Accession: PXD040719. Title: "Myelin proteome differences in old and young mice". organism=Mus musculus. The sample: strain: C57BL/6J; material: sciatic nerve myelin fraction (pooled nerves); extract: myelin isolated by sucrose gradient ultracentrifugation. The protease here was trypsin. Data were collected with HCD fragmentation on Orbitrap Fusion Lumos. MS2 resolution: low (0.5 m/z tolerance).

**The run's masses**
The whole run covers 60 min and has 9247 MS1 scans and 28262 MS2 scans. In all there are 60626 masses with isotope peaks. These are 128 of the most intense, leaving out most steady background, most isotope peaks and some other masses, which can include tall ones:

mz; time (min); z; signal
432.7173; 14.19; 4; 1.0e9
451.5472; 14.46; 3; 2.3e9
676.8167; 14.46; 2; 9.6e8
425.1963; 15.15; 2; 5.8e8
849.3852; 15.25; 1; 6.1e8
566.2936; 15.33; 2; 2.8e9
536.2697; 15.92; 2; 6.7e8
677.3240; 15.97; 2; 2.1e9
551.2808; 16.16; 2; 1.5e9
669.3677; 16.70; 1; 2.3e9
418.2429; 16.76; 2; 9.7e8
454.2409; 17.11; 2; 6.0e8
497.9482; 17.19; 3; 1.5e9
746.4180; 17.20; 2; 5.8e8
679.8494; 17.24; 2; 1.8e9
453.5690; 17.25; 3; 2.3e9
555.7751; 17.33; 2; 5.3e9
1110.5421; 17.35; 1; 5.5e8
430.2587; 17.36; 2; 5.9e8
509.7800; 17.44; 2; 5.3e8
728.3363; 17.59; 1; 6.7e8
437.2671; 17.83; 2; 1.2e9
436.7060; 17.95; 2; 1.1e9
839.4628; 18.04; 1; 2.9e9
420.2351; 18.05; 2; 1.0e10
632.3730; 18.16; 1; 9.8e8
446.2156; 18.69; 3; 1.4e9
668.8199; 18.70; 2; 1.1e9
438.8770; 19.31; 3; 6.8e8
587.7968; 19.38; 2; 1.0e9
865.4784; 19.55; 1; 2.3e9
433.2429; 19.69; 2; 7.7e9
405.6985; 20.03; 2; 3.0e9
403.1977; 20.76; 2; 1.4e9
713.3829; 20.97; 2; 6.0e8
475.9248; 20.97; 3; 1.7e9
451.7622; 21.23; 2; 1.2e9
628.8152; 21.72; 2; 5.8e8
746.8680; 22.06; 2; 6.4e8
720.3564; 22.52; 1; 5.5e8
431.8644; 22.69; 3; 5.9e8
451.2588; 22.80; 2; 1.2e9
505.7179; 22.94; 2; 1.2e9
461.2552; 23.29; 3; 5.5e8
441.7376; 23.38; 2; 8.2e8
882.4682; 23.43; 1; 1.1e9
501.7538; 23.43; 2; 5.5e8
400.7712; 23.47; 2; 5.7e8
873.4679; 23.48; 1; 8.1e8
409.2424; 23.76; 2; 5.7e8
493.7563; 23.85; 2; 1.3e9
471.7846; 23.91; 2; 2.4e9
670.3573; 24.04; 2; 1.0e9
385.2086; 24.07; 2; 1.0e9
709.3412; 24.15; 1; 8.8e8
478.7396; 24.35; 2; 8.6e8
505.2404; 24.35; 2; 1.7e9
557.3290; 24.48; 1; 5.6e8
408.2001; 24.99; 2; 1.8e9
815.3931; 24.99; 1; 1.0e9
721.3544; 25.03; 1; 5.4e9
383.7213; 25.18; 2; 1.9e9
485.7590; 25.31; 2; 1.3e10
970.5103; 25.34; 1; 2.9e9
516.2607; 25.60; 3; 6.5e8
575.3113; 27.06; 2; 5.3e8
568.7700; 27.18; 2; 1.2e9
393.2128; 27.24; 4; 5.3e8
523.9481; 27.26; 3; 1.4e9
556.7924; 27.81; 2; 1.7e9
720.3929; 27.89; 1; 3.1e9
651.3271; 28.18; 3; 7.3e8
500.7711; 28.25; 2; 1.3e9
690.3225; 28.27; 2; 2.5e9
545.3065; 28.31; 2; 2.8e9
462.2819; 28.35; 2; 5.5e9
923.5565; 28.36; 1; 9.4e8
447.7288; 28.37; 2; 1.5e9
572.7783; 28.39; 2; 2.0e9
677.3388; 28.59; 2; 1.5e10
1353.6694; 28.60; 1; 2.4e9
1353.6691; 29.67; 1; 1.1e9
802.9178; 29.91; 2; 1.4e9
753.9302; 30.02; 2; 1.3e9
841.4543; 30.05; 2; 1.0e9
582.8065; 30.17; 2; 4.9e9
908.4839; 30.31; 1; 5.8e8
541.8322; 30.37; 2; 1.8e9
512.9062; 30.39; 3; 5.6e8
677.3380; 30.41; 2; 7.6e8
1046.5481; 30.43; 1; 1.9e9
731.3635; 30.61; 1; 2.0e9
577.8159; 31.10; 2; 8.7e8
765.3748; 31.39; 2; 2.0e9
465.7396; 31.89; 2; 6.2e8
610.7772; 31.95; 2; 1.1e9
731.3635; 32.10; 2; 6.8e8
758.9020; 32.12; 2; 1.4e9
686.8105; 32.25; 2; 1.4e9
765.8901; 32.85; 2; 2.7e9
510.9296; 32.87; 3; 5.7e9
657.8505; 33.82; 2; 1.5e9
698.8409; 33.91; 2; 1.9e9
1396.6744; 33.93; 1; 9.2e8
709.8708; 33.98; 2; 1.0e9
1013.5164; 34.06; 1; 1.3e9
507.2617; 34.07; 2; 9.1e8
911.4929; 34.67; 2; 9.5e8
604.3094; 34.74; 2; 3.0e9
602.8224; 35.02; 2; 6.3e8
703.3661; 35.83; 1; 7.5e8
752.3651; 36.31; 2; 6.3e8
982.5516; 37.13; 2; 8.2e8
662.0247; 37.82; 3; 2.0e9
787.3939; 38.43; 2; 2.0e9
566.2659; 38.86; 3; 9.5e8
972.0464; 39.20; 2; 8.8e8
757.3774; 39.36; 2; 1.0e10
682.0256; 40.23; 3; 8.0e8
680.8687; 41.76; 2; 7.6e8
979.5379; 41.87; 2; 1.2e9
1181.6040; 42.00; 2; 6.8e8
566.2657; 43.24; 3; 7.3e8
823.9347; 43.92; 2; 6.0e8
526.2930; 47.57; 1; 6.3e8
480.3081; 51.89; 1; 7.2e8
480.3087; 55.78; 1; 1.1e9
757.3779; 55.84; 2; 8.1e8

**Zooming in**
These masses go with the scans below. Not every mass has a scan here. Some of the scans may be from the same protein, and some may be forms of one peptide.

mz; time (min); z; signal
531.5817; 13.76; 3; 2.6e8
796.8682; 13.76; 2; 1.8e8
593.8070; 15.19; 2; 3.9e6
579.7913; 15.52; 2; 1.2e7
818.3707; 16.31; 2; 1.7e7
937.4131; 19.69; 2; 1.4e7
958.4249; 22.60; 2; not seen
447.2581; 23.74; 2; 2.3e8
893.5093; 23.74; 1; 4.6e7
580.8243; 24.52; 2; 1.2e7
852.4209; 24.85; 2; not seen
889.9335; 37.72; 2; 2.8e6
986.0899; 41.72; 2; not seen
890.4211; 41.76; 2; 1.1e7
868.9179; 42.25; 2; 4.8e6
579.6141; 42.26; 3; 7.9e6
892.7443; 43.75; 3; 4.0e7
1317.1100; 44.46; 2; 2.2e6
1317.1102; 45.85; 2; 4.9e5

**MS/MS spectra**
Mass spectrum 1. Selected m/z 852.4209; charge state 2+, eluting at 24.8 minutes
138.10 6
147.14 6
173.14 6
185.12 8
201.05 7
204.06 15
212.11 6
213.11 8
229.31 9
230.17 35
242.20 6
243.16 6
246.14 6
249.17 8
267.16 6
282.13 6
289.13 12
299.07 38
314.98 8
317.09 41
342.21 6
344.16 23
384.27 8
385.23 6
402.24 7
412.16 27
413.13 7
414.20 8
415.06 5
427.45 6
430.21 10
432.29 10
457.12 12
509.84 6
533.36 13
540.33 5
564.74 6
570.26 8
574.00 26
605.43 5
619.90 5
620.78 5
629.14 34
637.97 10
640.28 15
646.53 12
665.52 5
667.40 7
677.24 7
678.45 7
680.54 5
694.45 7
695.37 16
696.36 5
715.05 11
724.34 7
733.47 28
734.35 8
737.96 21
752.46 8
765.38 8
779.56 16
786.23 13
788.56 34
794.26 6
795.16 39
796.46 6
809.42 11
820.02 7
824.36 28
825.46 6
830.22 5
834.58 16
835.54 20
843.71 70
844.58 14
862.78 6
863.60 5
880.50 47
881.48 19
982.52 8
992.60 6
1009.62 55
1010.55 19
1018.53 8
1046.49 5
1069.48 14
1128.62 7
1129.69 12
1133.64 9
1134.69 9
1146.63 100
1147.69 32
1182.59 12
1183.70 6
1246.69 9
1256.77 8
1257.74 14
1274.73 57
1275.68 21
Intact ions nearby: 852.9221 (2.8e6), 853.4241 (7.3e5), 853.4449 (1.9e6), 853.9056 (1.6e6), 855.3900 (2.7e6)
Peaks accounted for:
- y1, 147.14
- y3, 432.29
- y4, 533.36
- y5, 646.53
- y6, 733.47
- y7, 880.50
- y8, 1009.62
- y9, 1146.63
- y9++, 574.00
- y10, 1274.73
- y10++, 637.97
- y11++, 694.45
- y12++, 737.96
- y13++, 795.16
- b2, 230.17
- b3, 317.09
- b4, 430.21
- b6, 695.37
- b7, 824.36
- b12++, 715.05
- b13++, 779.56
- y3-H2O, 414.20
- y8-NH3, 992.60
- y9-H2O, 1128.62
- y9-NH3, 1129.69
- y10-H2O, 1256.77
- y10-NH3, 1257.74
- b2-H2O, 212.11
- b2-NH3, 213.11
- b3-H2O, 299.07
- b4-H2O, 412.16
- b5-H2O, 540.33
- b6-NH3, 678.45
- a3, 289.13
- a4, 402.24
- a6, 667.40
- prec-H2O++, 843.71
- b6 M+1, 696.36
- y6 M+1, 734.35
- b7 M+1, 825.46
- y7 M+1, 881.48
- y8 M+1, 1010.55
- y9 M+1, 1147.69
- y10 M+1, 1275.68
Call: DNSIQHEFSLTREK
Confidence in the match: 0.99

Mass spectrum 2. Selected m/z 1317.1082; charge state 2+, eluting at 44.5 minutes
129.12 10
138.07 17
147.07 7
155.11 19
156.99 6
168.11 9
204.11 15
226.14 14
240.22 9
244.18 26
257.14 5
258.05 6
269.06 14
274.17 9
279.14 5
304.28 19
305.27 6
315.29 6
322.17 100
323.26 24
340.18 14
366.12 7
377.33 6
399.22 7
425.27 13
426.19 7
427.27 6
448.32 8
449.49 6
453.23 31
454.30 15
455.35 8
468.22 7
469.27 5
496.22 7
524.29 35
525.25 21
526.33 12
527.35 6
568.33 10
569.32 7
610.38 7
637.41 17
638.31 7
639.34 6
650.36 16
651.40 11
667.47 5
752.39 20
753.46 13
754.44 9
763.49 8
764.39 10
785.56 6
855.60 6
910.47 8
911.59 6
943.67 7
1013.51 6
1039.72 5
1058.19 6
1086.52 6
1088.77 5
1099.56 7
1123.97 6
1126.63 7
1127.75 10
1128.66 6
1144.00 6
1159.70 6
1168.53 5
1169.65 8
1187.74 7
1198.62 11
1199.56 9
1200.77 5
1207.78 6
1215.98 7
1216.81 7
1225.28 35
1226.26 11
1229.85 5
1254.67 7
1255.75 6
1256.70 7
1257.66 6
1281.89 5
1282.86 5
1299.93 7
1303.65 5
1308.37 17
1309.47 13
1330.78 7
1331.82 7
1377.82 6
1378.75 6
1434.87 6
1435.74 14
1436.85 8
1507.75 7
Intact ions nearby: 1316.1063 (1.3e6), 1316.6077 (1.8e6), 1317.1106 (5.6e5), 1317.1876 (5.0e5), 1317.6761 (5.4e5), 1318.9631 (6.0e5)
Peaks accounted for:
- y1, 147.07
- y2, 244.18
- y4, 448.32
- y6, 650.36
- y7, 763.49
- y8, 910.47
- y12, 1377.82
- y23++, 1225.28
- b3, 322.17
- b4, 453.23
- b5, 524.29
- b6, 637.41
- b7, 752.39
- b12, 1199.56
- b13, 1256.70
- y1-H2O, 129.12
- y2-H2O, 226.14
- b2-NH3, 168.11
- b3-H2O, 304.28
- a4, 425.27
- a5, 496.22
- prec-H2O++, 1308.37
- b6 M+1, 638.31
- y8 M+1, 911.59
- b13 M+1, 1257.66
- y12 M+1, 1378.75
Call: AIHMALDCCGIAGPLEQFISDTCPK
Confidence in the match: 0.90

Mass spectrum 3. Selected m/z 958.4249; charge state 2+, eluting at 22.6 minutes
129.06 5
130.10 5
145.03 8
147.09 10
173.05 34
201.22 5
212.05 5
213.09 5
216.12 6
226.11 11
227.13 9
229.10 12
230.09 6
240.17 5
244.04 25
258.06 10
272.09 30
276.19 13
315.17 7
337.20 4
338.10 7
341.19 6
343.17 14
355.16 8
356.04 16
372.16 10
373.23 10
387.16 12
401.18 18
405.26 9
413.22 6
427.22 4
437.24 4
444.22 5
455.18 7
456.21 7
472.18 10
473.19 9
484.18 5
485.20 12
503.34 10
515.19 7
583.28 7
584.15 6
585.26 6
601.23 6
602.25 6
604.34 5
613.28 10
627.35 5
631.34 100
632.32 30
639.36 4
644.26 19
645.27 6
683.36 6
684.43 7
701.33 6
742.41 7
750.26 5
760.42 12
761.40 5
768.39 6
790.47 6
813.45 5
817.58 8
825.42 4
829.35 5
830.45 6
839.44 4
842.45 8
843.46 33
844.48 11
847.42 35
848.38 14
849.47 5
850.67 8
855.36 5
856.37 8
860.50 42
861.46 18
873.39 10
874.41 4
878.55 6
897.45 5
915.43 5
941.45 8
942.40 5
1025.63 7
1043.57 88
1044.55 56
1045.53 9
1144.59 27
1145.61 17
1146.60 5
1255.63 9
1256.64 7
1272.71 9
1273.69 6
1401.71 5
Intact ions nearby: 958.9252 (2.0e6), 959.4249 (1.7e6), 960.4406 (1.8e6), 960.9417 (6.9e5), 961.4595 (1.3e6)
Peaks accounted for:
- y1, 147.09
- y2, 276.19
- y3, 405.26
- y5, 631.34
- y6, 760.42
- y7, 847.42
- y9, 1043.57
- y10, 1144.59
- y11, 1272.71
- y12, 1401.71
- y12++, 701.33
- b1, 173.05
- b2, 272.09
- b3, 401.18
- b4, 515.19
- b5, 644.26
- b7, 873.39
- y1-H2O, 129.06
- y1-NH3, 130.10
- y3-H2O, 387.16
- y5-H2O, 613.28
- y6-H2O, 742.41
- y7-H2O, 829.35
- y7-NH3, 830.45
- y11-NH3, 1255.63
- b5-NH3, 627.35
- b7-H2O, 855.36
- b7-NH3, 856.37
- a1, 145.03
- a2, 244.04
- a3, 373.23
- y5 M+1, 632.32
- b5 M+1, 645.27
- y6 M+1, 761.40
- y7 M+1, 848.38
- b7 M+1, 874.41
- y9 M+1, 1044.55
- y10 M+1, 1145.61
- y11-NH3 M+1, 1256.64
- y11 M+1, 1273.69
Call: (+43.01)-EVENEQTPVSEPEEEK
Confidence in the match: 0.90

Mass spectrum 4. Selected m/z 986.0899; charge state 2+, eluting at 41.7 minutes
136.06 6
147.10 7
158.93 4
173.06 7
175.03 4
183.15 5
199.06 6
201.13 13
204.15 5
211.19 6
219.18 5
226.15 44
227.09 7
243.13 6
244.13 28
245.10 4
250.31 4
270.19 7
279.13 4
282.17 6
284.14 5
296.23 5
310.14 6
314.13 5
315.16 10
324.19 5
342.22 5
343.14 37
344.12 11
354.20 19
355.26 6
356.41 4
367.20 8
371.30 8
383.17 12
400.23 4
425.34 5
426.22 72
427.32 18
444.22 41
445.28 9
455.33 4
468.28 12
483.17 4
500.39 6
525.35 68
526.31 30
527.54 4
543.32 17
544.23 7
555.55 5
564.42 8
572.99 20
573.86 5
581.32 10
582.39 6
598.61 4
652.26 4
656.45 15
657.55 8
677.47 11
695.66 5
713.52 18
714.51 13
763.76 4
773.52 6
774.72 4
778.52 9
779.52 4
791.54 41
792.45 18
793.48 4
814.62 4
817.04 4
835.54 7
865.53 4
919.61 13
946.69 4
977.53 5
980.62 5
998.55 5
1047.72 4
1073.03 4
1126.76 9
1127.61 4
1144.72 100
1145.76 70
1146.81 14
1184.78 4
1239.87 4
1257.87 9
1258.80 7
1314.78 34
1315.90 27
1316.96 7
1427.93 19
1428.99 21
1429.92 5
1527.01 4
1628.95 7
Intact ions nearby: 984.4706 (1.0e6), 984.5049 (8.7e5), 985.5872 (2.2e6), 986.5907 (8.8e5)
Peaks accounted for:
- y1, 175.03
- y5, 656.45
- y6, 713.52
- b2, 243.13
- b11, 1144.72
- b11++, 572.99
- b12, 1257.87
- b13, 1314.78
- y2-H2O, 270.19
- y6-H2O, 695.66
- b4-H2O, 425.34
- b11-H2O, 1126.76
- b12-H2O, 1239.87
- y5 M+1, 657.55
- b11 M+1, 1145.76
- b12 M+1, 1258.80
- b13 M+1, 1315.90
Call: ELTVGINGFGRIGRLVLR isolated at M+1
Confidence in the match: 0.30
Other candidates: ELTVGINGFGRIGLRVLR isolated at M+1 (prob. 0.15)
These differ by one swap of neighbours.

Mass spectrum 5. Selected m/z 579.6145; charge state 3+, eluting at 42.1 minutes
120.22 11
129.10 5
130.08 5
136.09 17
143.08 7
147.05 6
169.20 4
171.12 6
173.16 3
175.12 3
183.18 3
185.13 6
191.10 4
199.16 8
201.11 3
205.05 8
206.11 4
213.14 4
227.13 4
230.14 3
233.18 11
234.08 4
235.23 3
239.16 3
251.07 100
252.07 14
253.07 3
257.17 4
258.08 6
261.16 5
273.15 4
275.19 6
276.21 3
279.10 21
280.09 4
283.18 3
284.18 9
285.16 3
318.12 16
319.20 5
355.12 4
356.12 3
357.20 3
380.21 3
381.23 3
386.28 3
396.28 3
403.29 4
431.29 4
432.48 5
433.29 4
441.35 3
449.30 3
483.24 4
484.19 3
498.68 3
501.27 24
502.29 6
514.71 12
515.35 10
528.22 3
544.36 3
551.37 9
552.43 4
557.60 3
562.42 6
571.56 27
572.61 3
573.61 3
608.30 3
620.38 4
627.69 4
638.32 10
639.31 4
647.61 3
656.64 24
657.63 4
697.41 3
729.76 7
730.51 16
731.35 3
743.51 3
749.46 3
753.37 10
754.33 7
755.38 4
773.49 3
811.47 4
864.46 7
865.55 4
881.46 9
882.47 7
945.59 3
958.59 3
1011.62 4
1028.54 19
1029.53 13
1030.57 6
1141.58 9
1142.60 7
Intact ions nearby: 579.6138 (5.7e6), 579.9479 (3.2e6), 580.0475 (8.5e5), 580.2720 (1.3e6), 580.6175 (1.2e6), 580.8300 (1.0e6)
Peaks accounted for:
- y1, 147.05
- y2, 275.19
- y4, 501.27
- y5, 638.32
- y6, 753.37
- y7, 881.46
- y7++, 441.35
- y8, 1028.54
- y8++, 514.71
- y9, 1141.58
- y9++, 571.56
- y11++, 656.64
- y13++, 811.47
- b2, 279.10
- y2-H2O, 257.17
- a2, 251.07
- imm(F), 120.22
- imm(Y), 136.09
- y4 M+1, 502.29
- y5 M+1, 639.31
- y8 M+1, 1029.53
- y9 M+1, 1142.60
Call: DYFGLLFQDHPEQK
Confidence in the match: 0.99

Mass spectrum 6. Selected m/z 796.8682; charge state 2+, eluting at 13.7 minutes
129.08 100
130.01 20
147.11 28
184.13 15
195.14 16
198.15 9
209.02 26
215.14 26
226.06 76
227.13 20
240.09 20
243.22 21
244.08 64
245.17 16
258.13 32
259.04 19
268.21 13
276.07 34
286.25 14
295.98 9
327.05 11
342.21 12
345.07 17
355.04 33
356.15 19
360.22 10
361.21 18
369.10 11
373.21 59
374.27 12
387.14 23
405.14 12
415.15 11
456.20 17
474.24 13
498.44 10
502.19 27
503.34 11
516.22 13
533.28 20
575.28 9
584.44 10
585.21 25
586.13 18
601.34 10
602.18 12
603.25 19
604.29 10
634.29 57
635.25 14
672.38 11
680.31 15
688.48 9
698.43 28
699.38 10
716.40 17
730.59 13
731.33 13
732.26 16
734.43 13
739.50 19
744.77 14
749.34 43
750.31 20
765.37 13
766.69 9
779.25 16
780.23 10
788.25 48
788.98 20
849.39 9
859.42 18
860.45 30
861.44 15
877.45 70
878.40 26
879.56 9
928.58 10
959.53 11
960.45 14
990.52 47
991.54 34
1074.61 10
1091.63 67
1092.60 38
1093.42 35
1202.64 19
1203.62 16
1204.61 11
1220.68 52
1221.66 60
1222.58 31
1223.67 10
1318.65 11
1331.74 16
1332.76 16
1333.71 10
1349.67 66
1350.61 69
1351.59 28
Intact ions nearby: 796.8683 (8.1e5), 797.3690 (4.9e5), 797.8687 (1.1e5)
Peaks accounted for:
- y1, 147.11
- y2, 276.07
- y3, 405.14
- y4, 533.28
- y5, 634.29
- y6, 749.34
- y7, 877.45
- y8, 990.52
- y9, 1091.63
- y10, 1220.68
- y11, 1349.67
- y12++, 739.50
- b2, 244.08
- b3, 373.21
- b4, 502.19
- b5, 603.25
- b6, 716.40
- b8, 959.53
- y1-H2O, 129.08
- y4-NH3, 516.22
- y6-H2O, 731.33
- y7-H2O, 859.42
- y7-NH3, 860.45
- b2-H2O, 226.06
- b5-H2O, 585.21
- b6-H2O, 698.43
- a4, 474.24
- a5, 575.28
- prec-H2O++, 788.25
- b3 M+1, 374.27
- b4 M+1, 503.34
- b5 M+1, 604.29
- y5 M+1, 635.25
- y6 M+1, 750.31
- y7-NH3 M+1, 861.44
- y7 M+1, 878.40
- y8 M+1, 991.54
- y9 M+1, 1092.60
- y11 M+1, 1350.61
Call: DKEETIQDTQEEK
Confidence in the match: 0.99

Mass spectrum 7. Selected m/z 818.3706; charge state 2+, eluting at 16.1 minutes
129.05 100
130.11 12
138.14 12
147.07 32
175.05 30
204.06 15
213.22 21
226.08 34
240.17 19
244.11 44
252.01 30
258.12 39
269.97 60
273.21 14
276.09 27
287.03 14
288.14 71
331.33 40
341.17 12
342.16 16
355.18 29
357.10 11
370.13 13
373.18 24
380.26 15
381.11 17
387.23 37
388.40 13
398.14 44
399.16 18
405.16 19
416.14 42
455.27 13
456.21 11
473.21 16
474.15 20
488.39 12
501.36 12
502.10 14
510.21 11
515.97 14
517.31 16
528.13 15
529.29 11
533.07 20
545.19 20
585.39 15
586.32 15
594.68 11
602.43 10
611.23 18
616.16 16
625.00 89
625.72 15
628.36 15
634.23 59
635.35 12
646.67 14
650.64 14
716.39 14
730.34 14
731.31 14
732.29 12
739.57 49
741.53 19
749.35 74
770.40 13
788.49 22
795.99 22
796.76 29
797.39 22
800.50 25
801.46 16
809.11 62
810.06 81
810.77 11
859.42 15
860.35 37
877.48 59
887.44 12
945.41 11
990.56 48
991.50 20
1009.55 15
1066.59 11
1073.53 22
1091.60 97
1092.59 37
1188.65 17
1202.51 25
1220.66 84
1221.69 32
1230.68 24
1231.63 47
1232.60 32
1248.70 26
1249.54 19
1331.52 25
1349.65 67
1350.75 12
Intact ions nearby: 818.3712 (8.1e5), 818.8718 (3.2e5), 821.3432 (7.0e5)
Against scan 6, the neutral mass is about 43.00 Da heavier. Shared peaks include that scan's y5, y6, y7, y8, y9, y10, y11 and y12++. Shifted by that mass: that scan's b3 to 416.14, b4 to 545.19.
Peaks accounted for:
- y1, 147.07
- y2, 276.09
- y3, 405.16
- y5, 634.23
- y6, 749.35
- y7, 877.48
- y8, 990.56
- y9, 1091.60
- y10, 1220.66
- y11, 1349.65
- y12++, 739.57
- b3, 416.14
- b4, 545.19
- b7, 887.44
- b10, 1231.63
- y9-H2O, 1073.53
- b3-H2O, 398.14
- b5-H2O, 628.36
- a4, 517.31
- prec-H2O++, 809.11
- y5 M+1, 635.35
- y8 M+1, 991.50
- y9 M+1, 1092.59
- y10 M+1, 1221.69
- b10 M+1, 1232.60
- y11 M+1, 1350.75
Call: (+43.01)-DKEETIQDTQEEK
Confidence in the match: 0.90

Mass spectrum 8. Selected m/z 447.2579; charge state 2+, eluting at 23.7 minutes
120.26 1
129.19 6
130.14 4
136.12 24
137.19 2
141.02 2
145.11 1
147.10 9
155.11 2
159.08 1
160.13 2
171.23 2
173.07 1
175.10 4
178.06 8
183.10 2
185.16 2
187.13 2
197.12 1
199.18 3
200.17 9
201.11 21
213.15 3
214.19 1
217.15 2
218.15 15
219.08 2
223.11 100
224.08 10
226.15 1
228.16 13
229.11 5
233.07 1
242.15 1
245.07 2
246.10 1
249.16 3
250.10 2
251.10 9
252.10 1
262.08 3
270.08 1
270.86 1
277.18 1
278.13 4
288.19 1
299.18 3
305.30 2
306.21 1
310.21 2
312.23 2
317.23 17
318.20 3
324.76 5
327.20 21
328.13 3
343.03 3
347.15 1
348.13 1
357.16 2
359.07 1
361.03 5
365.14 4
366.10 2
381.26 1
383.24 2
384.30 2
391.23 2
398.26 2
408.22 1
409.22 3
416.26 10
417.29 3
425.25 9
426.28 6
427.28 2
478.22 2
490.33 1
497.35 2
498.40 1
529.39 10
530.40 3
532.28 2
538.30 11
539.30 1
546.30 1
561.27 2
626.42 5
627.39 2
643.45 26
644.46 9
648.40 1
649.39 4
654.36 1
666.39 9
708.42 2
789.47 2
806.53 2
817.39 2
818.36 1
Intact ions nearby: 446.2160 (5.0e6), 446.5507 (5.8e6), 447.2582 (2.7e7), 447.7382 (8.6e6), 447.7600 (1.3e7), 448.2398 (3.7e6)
Peaks accounted for:
- y1, 147.10
- y2, 218.15
- y3, 317.23
- y4, 416.26
- y5, 529.39
- y6, 643.45
- b2, 251.10
- b3, 365.14
- y1-H2O, 129.19
- y2-H2O, 200.17
- y2-NH3, 201.11
- y3-H2O, 299.18
- y4-H2O, 398.26
- y6-NH3, 626.42
- y7-NH3, 789.47
- a2, 223.11
- imm(Y), 136.12
- y4 M+1, 417.29
- y5 M+1, 530.40
- y6-NH3 M+1, 627.39
- y6 M+1, 644.46
Call: SYNLVVAK
Confidence in the match: 0.99

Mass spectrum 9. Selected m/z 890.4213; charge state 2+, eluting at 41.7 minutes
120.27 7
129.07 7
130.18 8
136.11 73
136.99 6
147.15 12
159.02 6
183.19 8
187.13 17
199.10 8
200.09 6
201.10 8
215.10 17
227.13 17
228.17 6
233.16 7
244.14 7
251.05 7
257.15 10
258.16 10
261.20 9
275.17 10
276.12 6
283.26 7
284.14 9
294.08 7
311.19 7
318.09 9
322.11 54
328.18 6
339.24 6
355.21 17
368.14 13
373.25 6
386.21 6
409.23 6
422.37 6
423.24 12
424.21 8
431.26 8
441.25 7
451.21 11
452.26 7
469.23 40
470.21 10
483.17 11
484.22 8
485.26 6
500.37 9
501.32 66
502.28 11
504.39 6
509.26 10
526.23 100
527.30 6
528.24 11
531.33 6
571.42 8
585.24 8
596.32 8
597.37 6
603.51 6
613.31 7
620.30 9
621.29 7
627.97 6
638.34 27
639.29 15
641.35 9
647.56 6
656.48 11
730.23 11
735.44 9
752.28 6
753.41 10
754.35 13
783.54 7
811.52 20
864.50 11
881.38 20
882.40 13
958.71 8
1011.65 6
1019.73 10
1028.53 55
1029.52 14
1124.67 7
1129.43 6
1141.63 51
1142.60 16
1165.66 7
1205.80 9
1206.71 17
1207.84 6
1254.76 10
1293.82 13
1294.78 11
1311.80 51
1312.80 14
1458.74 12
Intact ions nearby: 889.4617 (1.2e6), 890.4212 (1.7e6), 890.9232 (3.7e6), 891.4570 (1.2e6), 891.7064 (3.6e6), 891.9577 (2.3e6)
Relative to scan 5, this peptide measures about 43.01 Da heavier. The peaks in common include scan 5's y4, y5, y6, y8, y9, y9++, y11++ and y13++. Shifted by that mass: scan 5's b2 to 322.11.
Peaks accounted for:
- y1, 147.15
- y2, 275.17
- y4, 501.32
- y5, 638.34
- y6, 753.41
- y8, 1028.53
- y9, 1141.63
- y9++, 571.42
- y10, 1254.76
- y10++, 627.97
- y11, 1311.80
- y11++, 656.48
- y12, 1458.74
- y13++, 811.52
- b1, 159.02
- b2, 322.11
- b3, 469.23
- b4, 526.23
- b5, 639.29
- b6, 752.28
- b9, 1142.60
- y1-H2O, 129.07
- y1-NH3, 130.18
- y2-H2O, 257.15
- y3-H2O, 386.21
- y5-H2O, 620.30
- b3-H2O, 451.21
- b4-NH3, 509.26
- a2, 294.08
- y6-H2O or b6-NH3, 735.44
- imm(F), 120.27
- imm(Y), 136.11
- b3 M+1, 470.21
- y4 M+1, 502.28
- b4 M+1, 527.30
- y8 M+1, 1029.52
- y11 M+1, 1312.80
Call: (+43.01)-DYFGLLFQDHPEQK
Confidence in the match: 0.90

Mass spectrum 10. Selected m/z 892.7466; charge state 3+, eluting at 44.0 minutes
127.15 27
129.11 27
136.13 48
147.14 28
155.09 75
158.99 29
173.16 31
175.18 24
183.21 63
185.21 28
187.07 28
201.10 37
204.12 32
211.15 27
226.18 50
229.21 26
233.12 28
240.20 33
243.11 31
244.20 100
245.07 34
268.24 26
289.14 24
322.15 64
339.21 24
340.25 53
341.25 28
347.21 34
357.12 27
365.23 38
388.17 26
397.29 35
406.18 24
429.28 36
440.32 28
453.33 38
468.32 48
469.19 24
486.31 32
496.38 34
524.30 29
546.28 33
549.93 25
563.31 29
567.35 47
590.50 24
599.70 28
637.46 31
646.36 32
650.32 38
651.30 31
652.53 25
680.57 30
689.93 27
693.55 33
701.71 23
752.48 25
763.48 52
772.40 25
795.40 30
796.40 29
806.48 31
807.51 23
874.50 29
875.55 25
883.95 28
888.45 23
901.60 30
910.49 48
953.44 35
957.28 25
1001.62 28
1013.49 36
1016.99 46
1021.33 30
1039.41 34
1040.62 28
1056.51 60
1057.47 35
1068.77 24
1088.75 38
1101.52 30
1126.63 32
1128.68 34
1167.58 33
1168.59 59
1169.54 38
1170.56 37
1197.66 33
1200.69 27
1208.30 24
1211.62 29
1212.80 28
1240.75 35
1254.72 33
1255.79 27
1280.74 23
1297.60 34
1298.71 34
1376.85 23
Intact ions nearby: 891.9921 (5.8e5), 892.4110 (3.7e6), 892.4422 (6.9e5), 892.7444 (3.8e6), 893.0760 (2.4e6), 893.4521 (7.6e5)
Against scan 2, the neutral mass is about 43.02 Da heavier. The peaks in common include that scan's y1, y2, y6, y7 and y8. Shifted by that mass: scan 2's b3 to 365.23, b4 to 496.38, b5 to 567.35, b7 to 795.40.
Peaks accounted for:
- y1, 147.14
- y2, 244.20
- y3, 347.21
- y5, 563.31
- y6, 650.32
- y7, 763.48
- y8, 910.49
- y10, 1167.58
- y11, 1280.74
- b3, 365.23
- b3++, 183.21
- b4, 496.38
- b5, 567.35
- b7, 795.40
- b17++, 883.95
- y1-H2O, 129.11
- y2-H2O, 226.18
- b23-H2O++, 1208.30
Call: (+43.01)-AIHMALDCCGIAGPLEQFISDTCPK
Confidence in the match: 0.60

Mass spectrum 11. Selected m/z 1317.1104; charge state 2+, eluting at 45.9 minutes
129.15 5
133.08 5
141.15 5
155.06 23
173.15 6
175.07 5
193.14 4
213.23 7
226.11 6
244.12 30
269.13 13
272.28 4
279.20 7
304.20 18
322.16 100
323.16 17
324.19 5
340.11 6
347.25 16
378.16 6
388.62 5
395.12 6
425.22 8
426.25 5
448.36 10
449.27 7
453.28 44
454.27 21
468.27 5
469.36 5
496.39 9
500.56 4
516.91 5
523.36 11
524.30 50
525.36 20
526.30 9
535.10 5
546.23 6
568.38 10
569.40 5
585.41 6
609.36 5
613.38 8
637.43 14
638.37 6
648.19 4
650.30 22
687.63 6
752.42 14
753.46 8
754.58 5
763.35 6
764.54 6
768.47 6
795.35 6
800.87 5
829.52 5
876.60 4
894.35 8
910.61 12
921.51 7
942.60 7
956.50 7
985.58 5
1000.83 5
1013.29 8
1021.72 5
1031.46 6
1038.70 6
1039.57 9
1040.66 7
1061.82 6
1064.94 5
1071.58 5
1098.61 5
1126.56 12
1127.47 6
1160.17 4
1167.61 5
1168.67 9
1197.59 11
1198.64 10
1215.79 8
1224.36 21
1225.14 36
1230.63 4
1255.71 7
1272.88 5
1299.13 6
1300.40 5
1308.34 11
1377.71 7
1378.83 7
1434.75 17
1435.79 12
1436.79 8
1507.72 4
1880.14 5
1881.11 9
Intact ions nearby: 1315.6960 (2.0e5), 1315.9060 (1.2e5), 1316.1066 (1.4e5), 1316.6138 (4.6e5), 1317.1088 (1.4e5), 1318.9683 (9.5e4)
Same precursor as scan 2. Shared peaks include scan 2's b7, y2, y4, y6, y7, y8, y12 and y23++.
Peaks accounted for:
- y2, 244.12
- y3, 347.25
- y4, 448.36
- y6, 650.30
- y7, 763.35
- y8, 910.61
- y10, 1167.61
- y12, 1377.71
- y13, 1434.75
- y23++, 1225.14
- b3, 322.16
- b4, 453.28
- b5, 524.30
- b6, 637.43
- b7, 752.42
- y1-H2O, 129.15
- y2-H2O, 226.11
- y5-NH3, 546.23
- b3-H2O, 304.20
- a4, 425.22
- a5, 496.39
- a6, 609.36
- prec-H2O++, 1308.34
- b5 M+1, 525.36
- b6 M+1, 638.37
- y12 M+1, 1378.83
- y13 M+1, 1435.79
Call: AIHMALDCCGIAGPLEQFISDTCPK
Confidence in the match: 0.99

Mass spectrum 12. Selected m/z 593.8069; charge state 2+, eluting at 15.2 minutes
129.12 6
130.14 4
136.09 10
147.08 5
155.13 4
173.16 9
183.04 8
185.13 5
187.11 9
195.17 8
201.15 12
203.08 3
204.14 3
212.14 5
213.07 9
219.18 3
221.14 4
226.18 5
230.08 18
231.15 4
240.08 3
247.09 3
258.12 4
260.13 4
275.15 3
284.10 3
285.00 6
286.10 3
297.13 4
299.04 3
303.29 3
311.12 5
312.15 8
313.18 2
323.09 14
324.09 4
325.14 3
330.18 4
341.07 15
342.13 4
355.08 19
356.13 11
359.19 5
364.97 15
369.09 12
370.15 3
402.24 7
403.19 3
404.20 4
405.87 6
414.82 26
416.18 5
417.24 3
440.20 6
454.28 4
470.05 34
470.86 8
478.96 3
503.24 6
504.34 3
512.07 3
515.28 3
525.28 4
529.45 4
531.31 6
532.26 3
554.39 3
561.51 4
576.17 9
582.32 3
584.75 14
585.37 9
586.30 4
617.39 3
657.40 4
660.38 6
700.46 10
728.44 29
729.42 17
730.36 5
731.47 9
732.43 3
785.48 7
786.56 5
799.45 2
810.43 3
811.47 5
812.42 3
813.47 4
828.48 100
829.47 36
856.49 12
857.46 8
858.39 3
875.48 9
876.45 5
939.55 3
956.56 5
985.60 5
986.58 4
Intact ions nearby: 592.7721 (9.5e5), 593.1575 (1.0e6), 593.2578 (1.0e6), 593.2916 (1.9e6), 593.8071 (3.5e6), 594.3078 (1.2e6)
Peaks accounted for:
- y1, 147.08
- y2, 303.29
- y3, 402.24
- y4, 531.31
- y5, 660.38
- y6, 731.47
- y7, 828.48
- y7++, 414.82
- y8, 956.56
- b3, 359.19
- b7, 785.48
- y1-H2O, 129.12
- y7-H2O, 810.43
- y7-NH3, 811.47
- y8-H2O++, 470.05
- b2-H2O, 213.07
- b3-H2O, 341.07
- a2, 203.08
- a8, 856.49
- prec-H2O++, 584.75
- y3 M+1, 403.19
- y4 M+1, 532.26
- y6 M+1, 732.43
- b7 M+1, 786.56
- y7 M+1, 829.47
Call: ETQPAEEVRK
Confidence in the match: 0.99

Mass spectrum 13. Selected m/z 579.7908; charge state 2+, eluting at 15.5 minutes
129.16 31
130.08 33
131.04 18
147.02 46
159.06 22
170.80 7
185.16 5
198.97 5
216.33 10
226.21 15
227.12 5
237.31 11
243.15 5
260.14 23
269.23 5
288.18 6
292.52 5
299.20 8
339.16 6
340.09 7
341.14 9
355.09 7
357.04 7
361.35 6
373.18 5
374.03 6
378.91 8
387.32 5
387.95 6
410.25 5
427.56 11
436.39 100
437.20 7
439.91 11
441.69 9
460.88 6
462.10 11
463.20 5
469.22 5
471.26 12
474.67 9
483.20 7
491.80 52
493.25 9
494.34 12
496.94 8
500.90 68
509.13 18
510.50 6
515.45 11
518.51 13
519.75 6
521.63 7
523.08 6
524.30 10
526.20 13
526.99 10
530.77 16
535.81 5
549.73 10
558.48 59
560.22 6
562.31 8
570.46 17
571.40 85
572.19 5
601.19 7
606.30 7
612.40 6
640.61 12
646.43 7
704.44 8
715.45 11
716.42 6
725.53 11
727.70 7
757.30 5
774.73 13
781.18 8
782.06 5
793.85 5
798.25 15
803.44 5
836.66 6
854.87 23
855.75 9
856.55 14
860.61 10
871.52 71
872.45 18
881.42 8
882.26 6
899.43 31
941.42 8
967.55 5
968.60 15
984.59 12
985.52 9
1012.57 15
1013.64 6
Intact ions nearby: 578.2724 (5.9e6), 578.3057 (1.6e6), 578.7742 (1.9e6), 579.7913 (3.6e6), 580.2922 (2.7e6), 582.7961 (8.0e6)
Peaks accounted for:
- y1, 147.02
- y3, 361.35
- y5, 646.43
- y7, 871.52
- y7++, 436.39
- y8++, 500.90
- b1, 159.06
- b2, 288.18
- b6, 798.25
- b7, 899.43
- b8, 1012.57
- y1-H2O, 129.16
- y1-NH3, 130.08
- y2-NH3, 243.15
- b7-H2O, 881.42
- a3, 357.04
- y2 or a2, 260.14
- y7 M+1, 872.45
- b8 M+1, 1013.64
Call: (+43.01)-DEPQRETLK
Confidence in the match: 0.85

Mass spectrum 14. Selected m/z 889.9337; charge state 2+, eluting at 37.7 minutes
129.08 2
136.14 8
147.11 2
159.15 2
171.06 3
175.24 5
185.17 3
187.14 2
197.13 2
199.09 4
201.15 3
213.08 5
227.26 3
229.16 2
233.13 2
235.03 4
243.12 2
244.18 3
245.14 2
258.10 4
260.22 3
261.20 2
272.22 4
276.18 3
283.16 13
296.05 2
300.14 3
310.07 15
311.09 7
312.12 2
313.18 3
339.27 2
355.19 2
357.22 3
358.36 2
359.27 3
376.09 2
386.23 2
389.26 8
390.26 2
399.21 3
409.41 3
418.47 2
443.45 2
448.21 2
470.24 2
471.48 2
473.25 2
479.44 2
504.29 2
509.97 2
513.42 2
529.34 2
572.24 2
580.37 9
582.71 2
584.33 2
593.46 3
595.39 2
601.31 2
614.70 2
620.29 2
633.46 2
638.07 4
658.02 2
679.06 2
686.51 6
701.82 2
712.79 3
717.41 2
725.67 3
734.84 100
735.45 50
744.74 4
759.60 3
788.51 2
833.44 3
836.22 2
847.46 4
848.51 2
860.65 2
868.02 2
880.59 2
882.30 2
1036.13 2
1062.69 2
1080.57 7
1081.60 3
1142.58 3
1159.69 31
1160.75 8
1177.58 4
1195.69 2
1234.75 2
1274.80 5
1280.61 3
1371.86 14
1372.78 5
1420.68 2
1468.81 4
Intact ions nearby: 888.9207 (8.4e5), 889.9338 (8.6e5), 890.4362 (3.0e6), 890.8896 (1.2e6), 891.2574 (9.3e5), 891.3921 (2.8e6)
Peaks accounted for:
- y1, 175.24
- y2, 276.18
- y3, 389.26
- y5, 633.46
- y7, 847.46
- y9, 1062.69
- y10, 1159.69
- y10++, 580.37
- y11, 1274.80
- y12, 1371.86
- y13, 1468.81
- y13++, 734.84
- y10-NH3, 1142.58
- a2, 283.16
- imm(Y), 136.14
- y7 M+1, 848.51
- y10 M+1, 1160.75
Call: FYPPDPSQLTEDITR
Confidence in the match: 0.99

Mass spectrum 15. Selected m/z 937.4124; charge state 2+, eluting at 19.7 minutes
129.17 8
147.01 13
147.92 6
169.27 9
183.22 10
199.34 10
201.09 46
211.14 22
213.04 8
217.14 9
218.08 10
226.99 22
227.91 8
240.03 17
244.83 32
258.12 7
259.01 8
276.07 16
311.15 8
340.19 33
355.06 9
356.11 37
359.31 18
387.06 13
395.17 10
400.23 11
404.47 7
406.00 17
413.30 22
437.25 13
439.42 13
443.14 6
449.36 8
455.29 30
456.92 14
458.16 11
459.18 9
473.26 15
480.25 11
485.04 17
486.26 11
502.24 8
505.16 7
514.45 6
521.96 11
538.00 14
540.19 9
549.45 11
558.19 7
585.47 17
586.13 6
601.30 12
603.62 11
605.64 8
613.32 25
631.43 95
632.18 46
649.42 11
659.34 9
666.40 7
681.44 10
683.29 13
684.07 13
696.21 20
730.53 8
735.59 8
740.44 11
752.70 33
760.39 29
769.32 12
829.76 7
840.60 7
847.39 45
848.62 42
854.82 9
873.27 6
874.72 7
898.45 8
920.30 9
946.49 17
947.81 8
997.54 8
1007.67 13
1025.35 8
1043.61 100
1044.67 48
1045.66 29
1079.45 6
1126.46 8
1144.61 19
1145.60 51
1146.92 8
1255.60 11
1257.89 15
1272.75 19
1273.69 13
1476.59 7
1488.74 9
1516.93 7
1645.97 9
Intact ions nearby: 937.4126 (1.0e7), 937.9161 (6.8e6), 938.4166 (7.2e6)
Against scan 3, the neutral mass is about 42.02 Da lighter. The peaks in common include scan 3's y5, y6, y7, y9, y10 and y11. Shifted by that mass: that scan's b4 to 473.26.
Peaks accounted for:
- y5, 631.43
- y6, 760.39
- y7, 847.39
- y8, 946.49
- y9, 1043.61
- y10, 1144.61
- y11, 1272.75
- y13, 1516.93
- b4, 473.26
- y1-H2O, 129.17
- y2-H2O, 258.12
- y5-H2O, 613.32
- y11-NH3, 1255.60
- b2-H2O, 211.14
- b3-H2O, 340.19
- b4-H2O, 455.29
- a2, 201.09
- y9 M+1, 1044.67
- y11 M+1, 1273.69
Call: EVEN(+0.98)EQTPVSEPEEEK
Confidence in the match: 0.85
Other candidates: EVENEQ(+0.98)TPVSEPEEEK (prob. 0.10)
The peaks do not settle the modification site.

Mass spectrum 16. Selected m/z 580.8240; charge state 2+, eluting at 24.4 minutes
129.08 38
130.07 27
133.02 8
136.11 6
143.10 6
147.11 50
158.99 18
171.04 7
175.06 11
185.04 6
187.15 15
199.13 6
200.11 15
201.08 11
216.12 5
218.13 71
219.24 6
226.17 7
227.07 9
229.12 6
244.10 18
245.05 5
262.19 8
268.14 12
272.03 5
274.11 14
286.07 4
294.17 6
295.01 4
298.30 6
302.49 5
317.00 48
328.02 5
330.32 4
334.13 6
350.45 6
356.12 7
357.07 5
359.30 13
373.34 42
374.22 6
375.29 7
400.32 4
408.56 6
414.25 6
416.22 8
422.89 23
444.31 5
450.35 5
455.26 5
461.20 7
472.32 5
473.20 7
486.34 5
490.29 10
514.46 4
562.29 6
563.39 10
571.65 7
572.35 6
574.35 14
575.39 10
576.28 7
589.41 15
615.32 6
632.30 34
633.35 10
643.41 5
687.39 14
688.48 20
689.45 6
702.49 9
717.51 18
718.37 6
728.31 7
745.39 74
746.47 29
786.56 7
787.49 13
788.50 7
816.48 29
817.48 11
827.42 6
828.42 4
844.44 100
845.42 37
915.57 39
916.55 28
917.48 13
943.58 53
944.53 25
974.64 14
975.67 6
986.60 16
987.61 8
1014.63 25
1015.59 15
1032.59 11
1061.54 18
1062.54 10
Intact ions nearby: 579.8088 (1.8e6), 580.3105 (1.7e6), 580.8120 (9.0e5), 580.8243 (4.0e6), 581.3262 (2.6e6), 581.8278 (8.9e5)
Compared with scan 8, the neutral mass is about 267.13 Da heavier. The peaks in common include that scan's y1, y2, y4 and y6. Shifted by that mass: scan 8's b3 to 632.30 (b5 here).
Peaks accounted for:
- y1, 147.11
- y2, 218.13
- y4, 416.22
- y6, 643.41
- b2, 268.14
- b5, 632.30
- b6, 745.39
- b6++, 373.34
- b7, 844.44
- b7++, 422.89
- b8, 943.58
- b9, 1014.63
- y1-H2O, 129.08
- y2-H2O, 200.11
- y9-NH3, 1032.59
- b5-NH3, 615.32
- b6-NH3, 728.31
- b7-NH3, 827.42
- a4, 490.29
- a7, 816.48
- a9, 986.60
- imm(Y), 136.11
- b5 M+1, 633.35
- b6 M+1, 746.47
- b7 M+1, 845.42
- b8 M+1, 944.53
- b9 M+1, 1015.59
Call: (-17.03)-QRSYNLVVAK
Confidence in the match: 0.99

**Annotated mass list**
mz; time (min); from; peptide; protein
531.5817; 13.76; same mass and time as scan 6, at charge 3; DKEETIQDTQEEK; Epb41l2
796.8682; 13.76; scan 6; DKEETIQDTQEEK; Epb41l2
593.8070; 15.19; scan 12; ETQPAEEVRK; Epb41l2
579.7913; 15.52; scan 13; (+43.01)-DEPQRETLK; Cd9
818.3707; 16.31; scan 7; (+43.01)-DKEETIQDTQEEK; Epb41l2
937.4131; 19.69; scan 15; EVEN(+0.98)EQTPVSEPEEEK (site uncertain); Epb41l2
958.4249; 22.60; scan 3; (+43.01)-EVENEQTPVSEPEEEK; Epb41l2
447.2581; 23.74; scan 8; SYNLVVAK; Epb41l2
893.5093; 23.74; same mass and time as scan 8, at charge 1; SYNLVVAK; Epb41l2
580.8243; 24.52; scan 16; (-17.03)-QRSYNLVVAK; Epb41l2
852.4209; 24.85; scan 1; DNSIQHEFSLTREK; Thy1
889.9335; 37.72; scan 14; FYPPDPSQLTEDITR; Epb41l2
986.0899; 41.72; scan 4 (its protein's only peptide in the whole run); ELTVGINGFGRIGRLVLR isolated at M+1 (only a guess); Gapdhs, if the peptide is right (rests on one peptide)
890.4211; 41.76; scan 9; (+43.01)-DYFGLLFQDHPEQK; Epb41l2
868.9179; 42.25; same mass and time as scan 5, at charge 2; DYFGLLFQDHPEQK; Epb41l2
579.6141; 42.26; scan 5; DYFGLLFQDHPEQK; Epb41l2
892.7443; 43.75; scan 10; (+43.01)-AIHMALDCCGIAGPLEQFISDTCPK (uncertain); Cd9, if the peptide is right
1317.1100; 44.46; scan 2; AIHMALDCCGIAGPLEQFISDTCPK; Cd9
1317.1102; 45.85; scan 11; AIHMALDCCGIAGPLEQFISDTCPK; Cd9

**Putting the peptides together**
- Scans 2, 11 and 13: 2 peptides of CD9 antigen (Cd9, P40240). These scans cover residues 134-167 of its 226 residues. Scan 10 may belong here too.
- Scans 3, 5, 6, 7, 8, 9, 12, 14, 15 and 16: 7 peptides of Band 4.1-like protein 2 (Epb41l2, O70318). These scans cover residues 29-44, 84-93, 155-177, 250-263 and 289-303 of its 988 residues.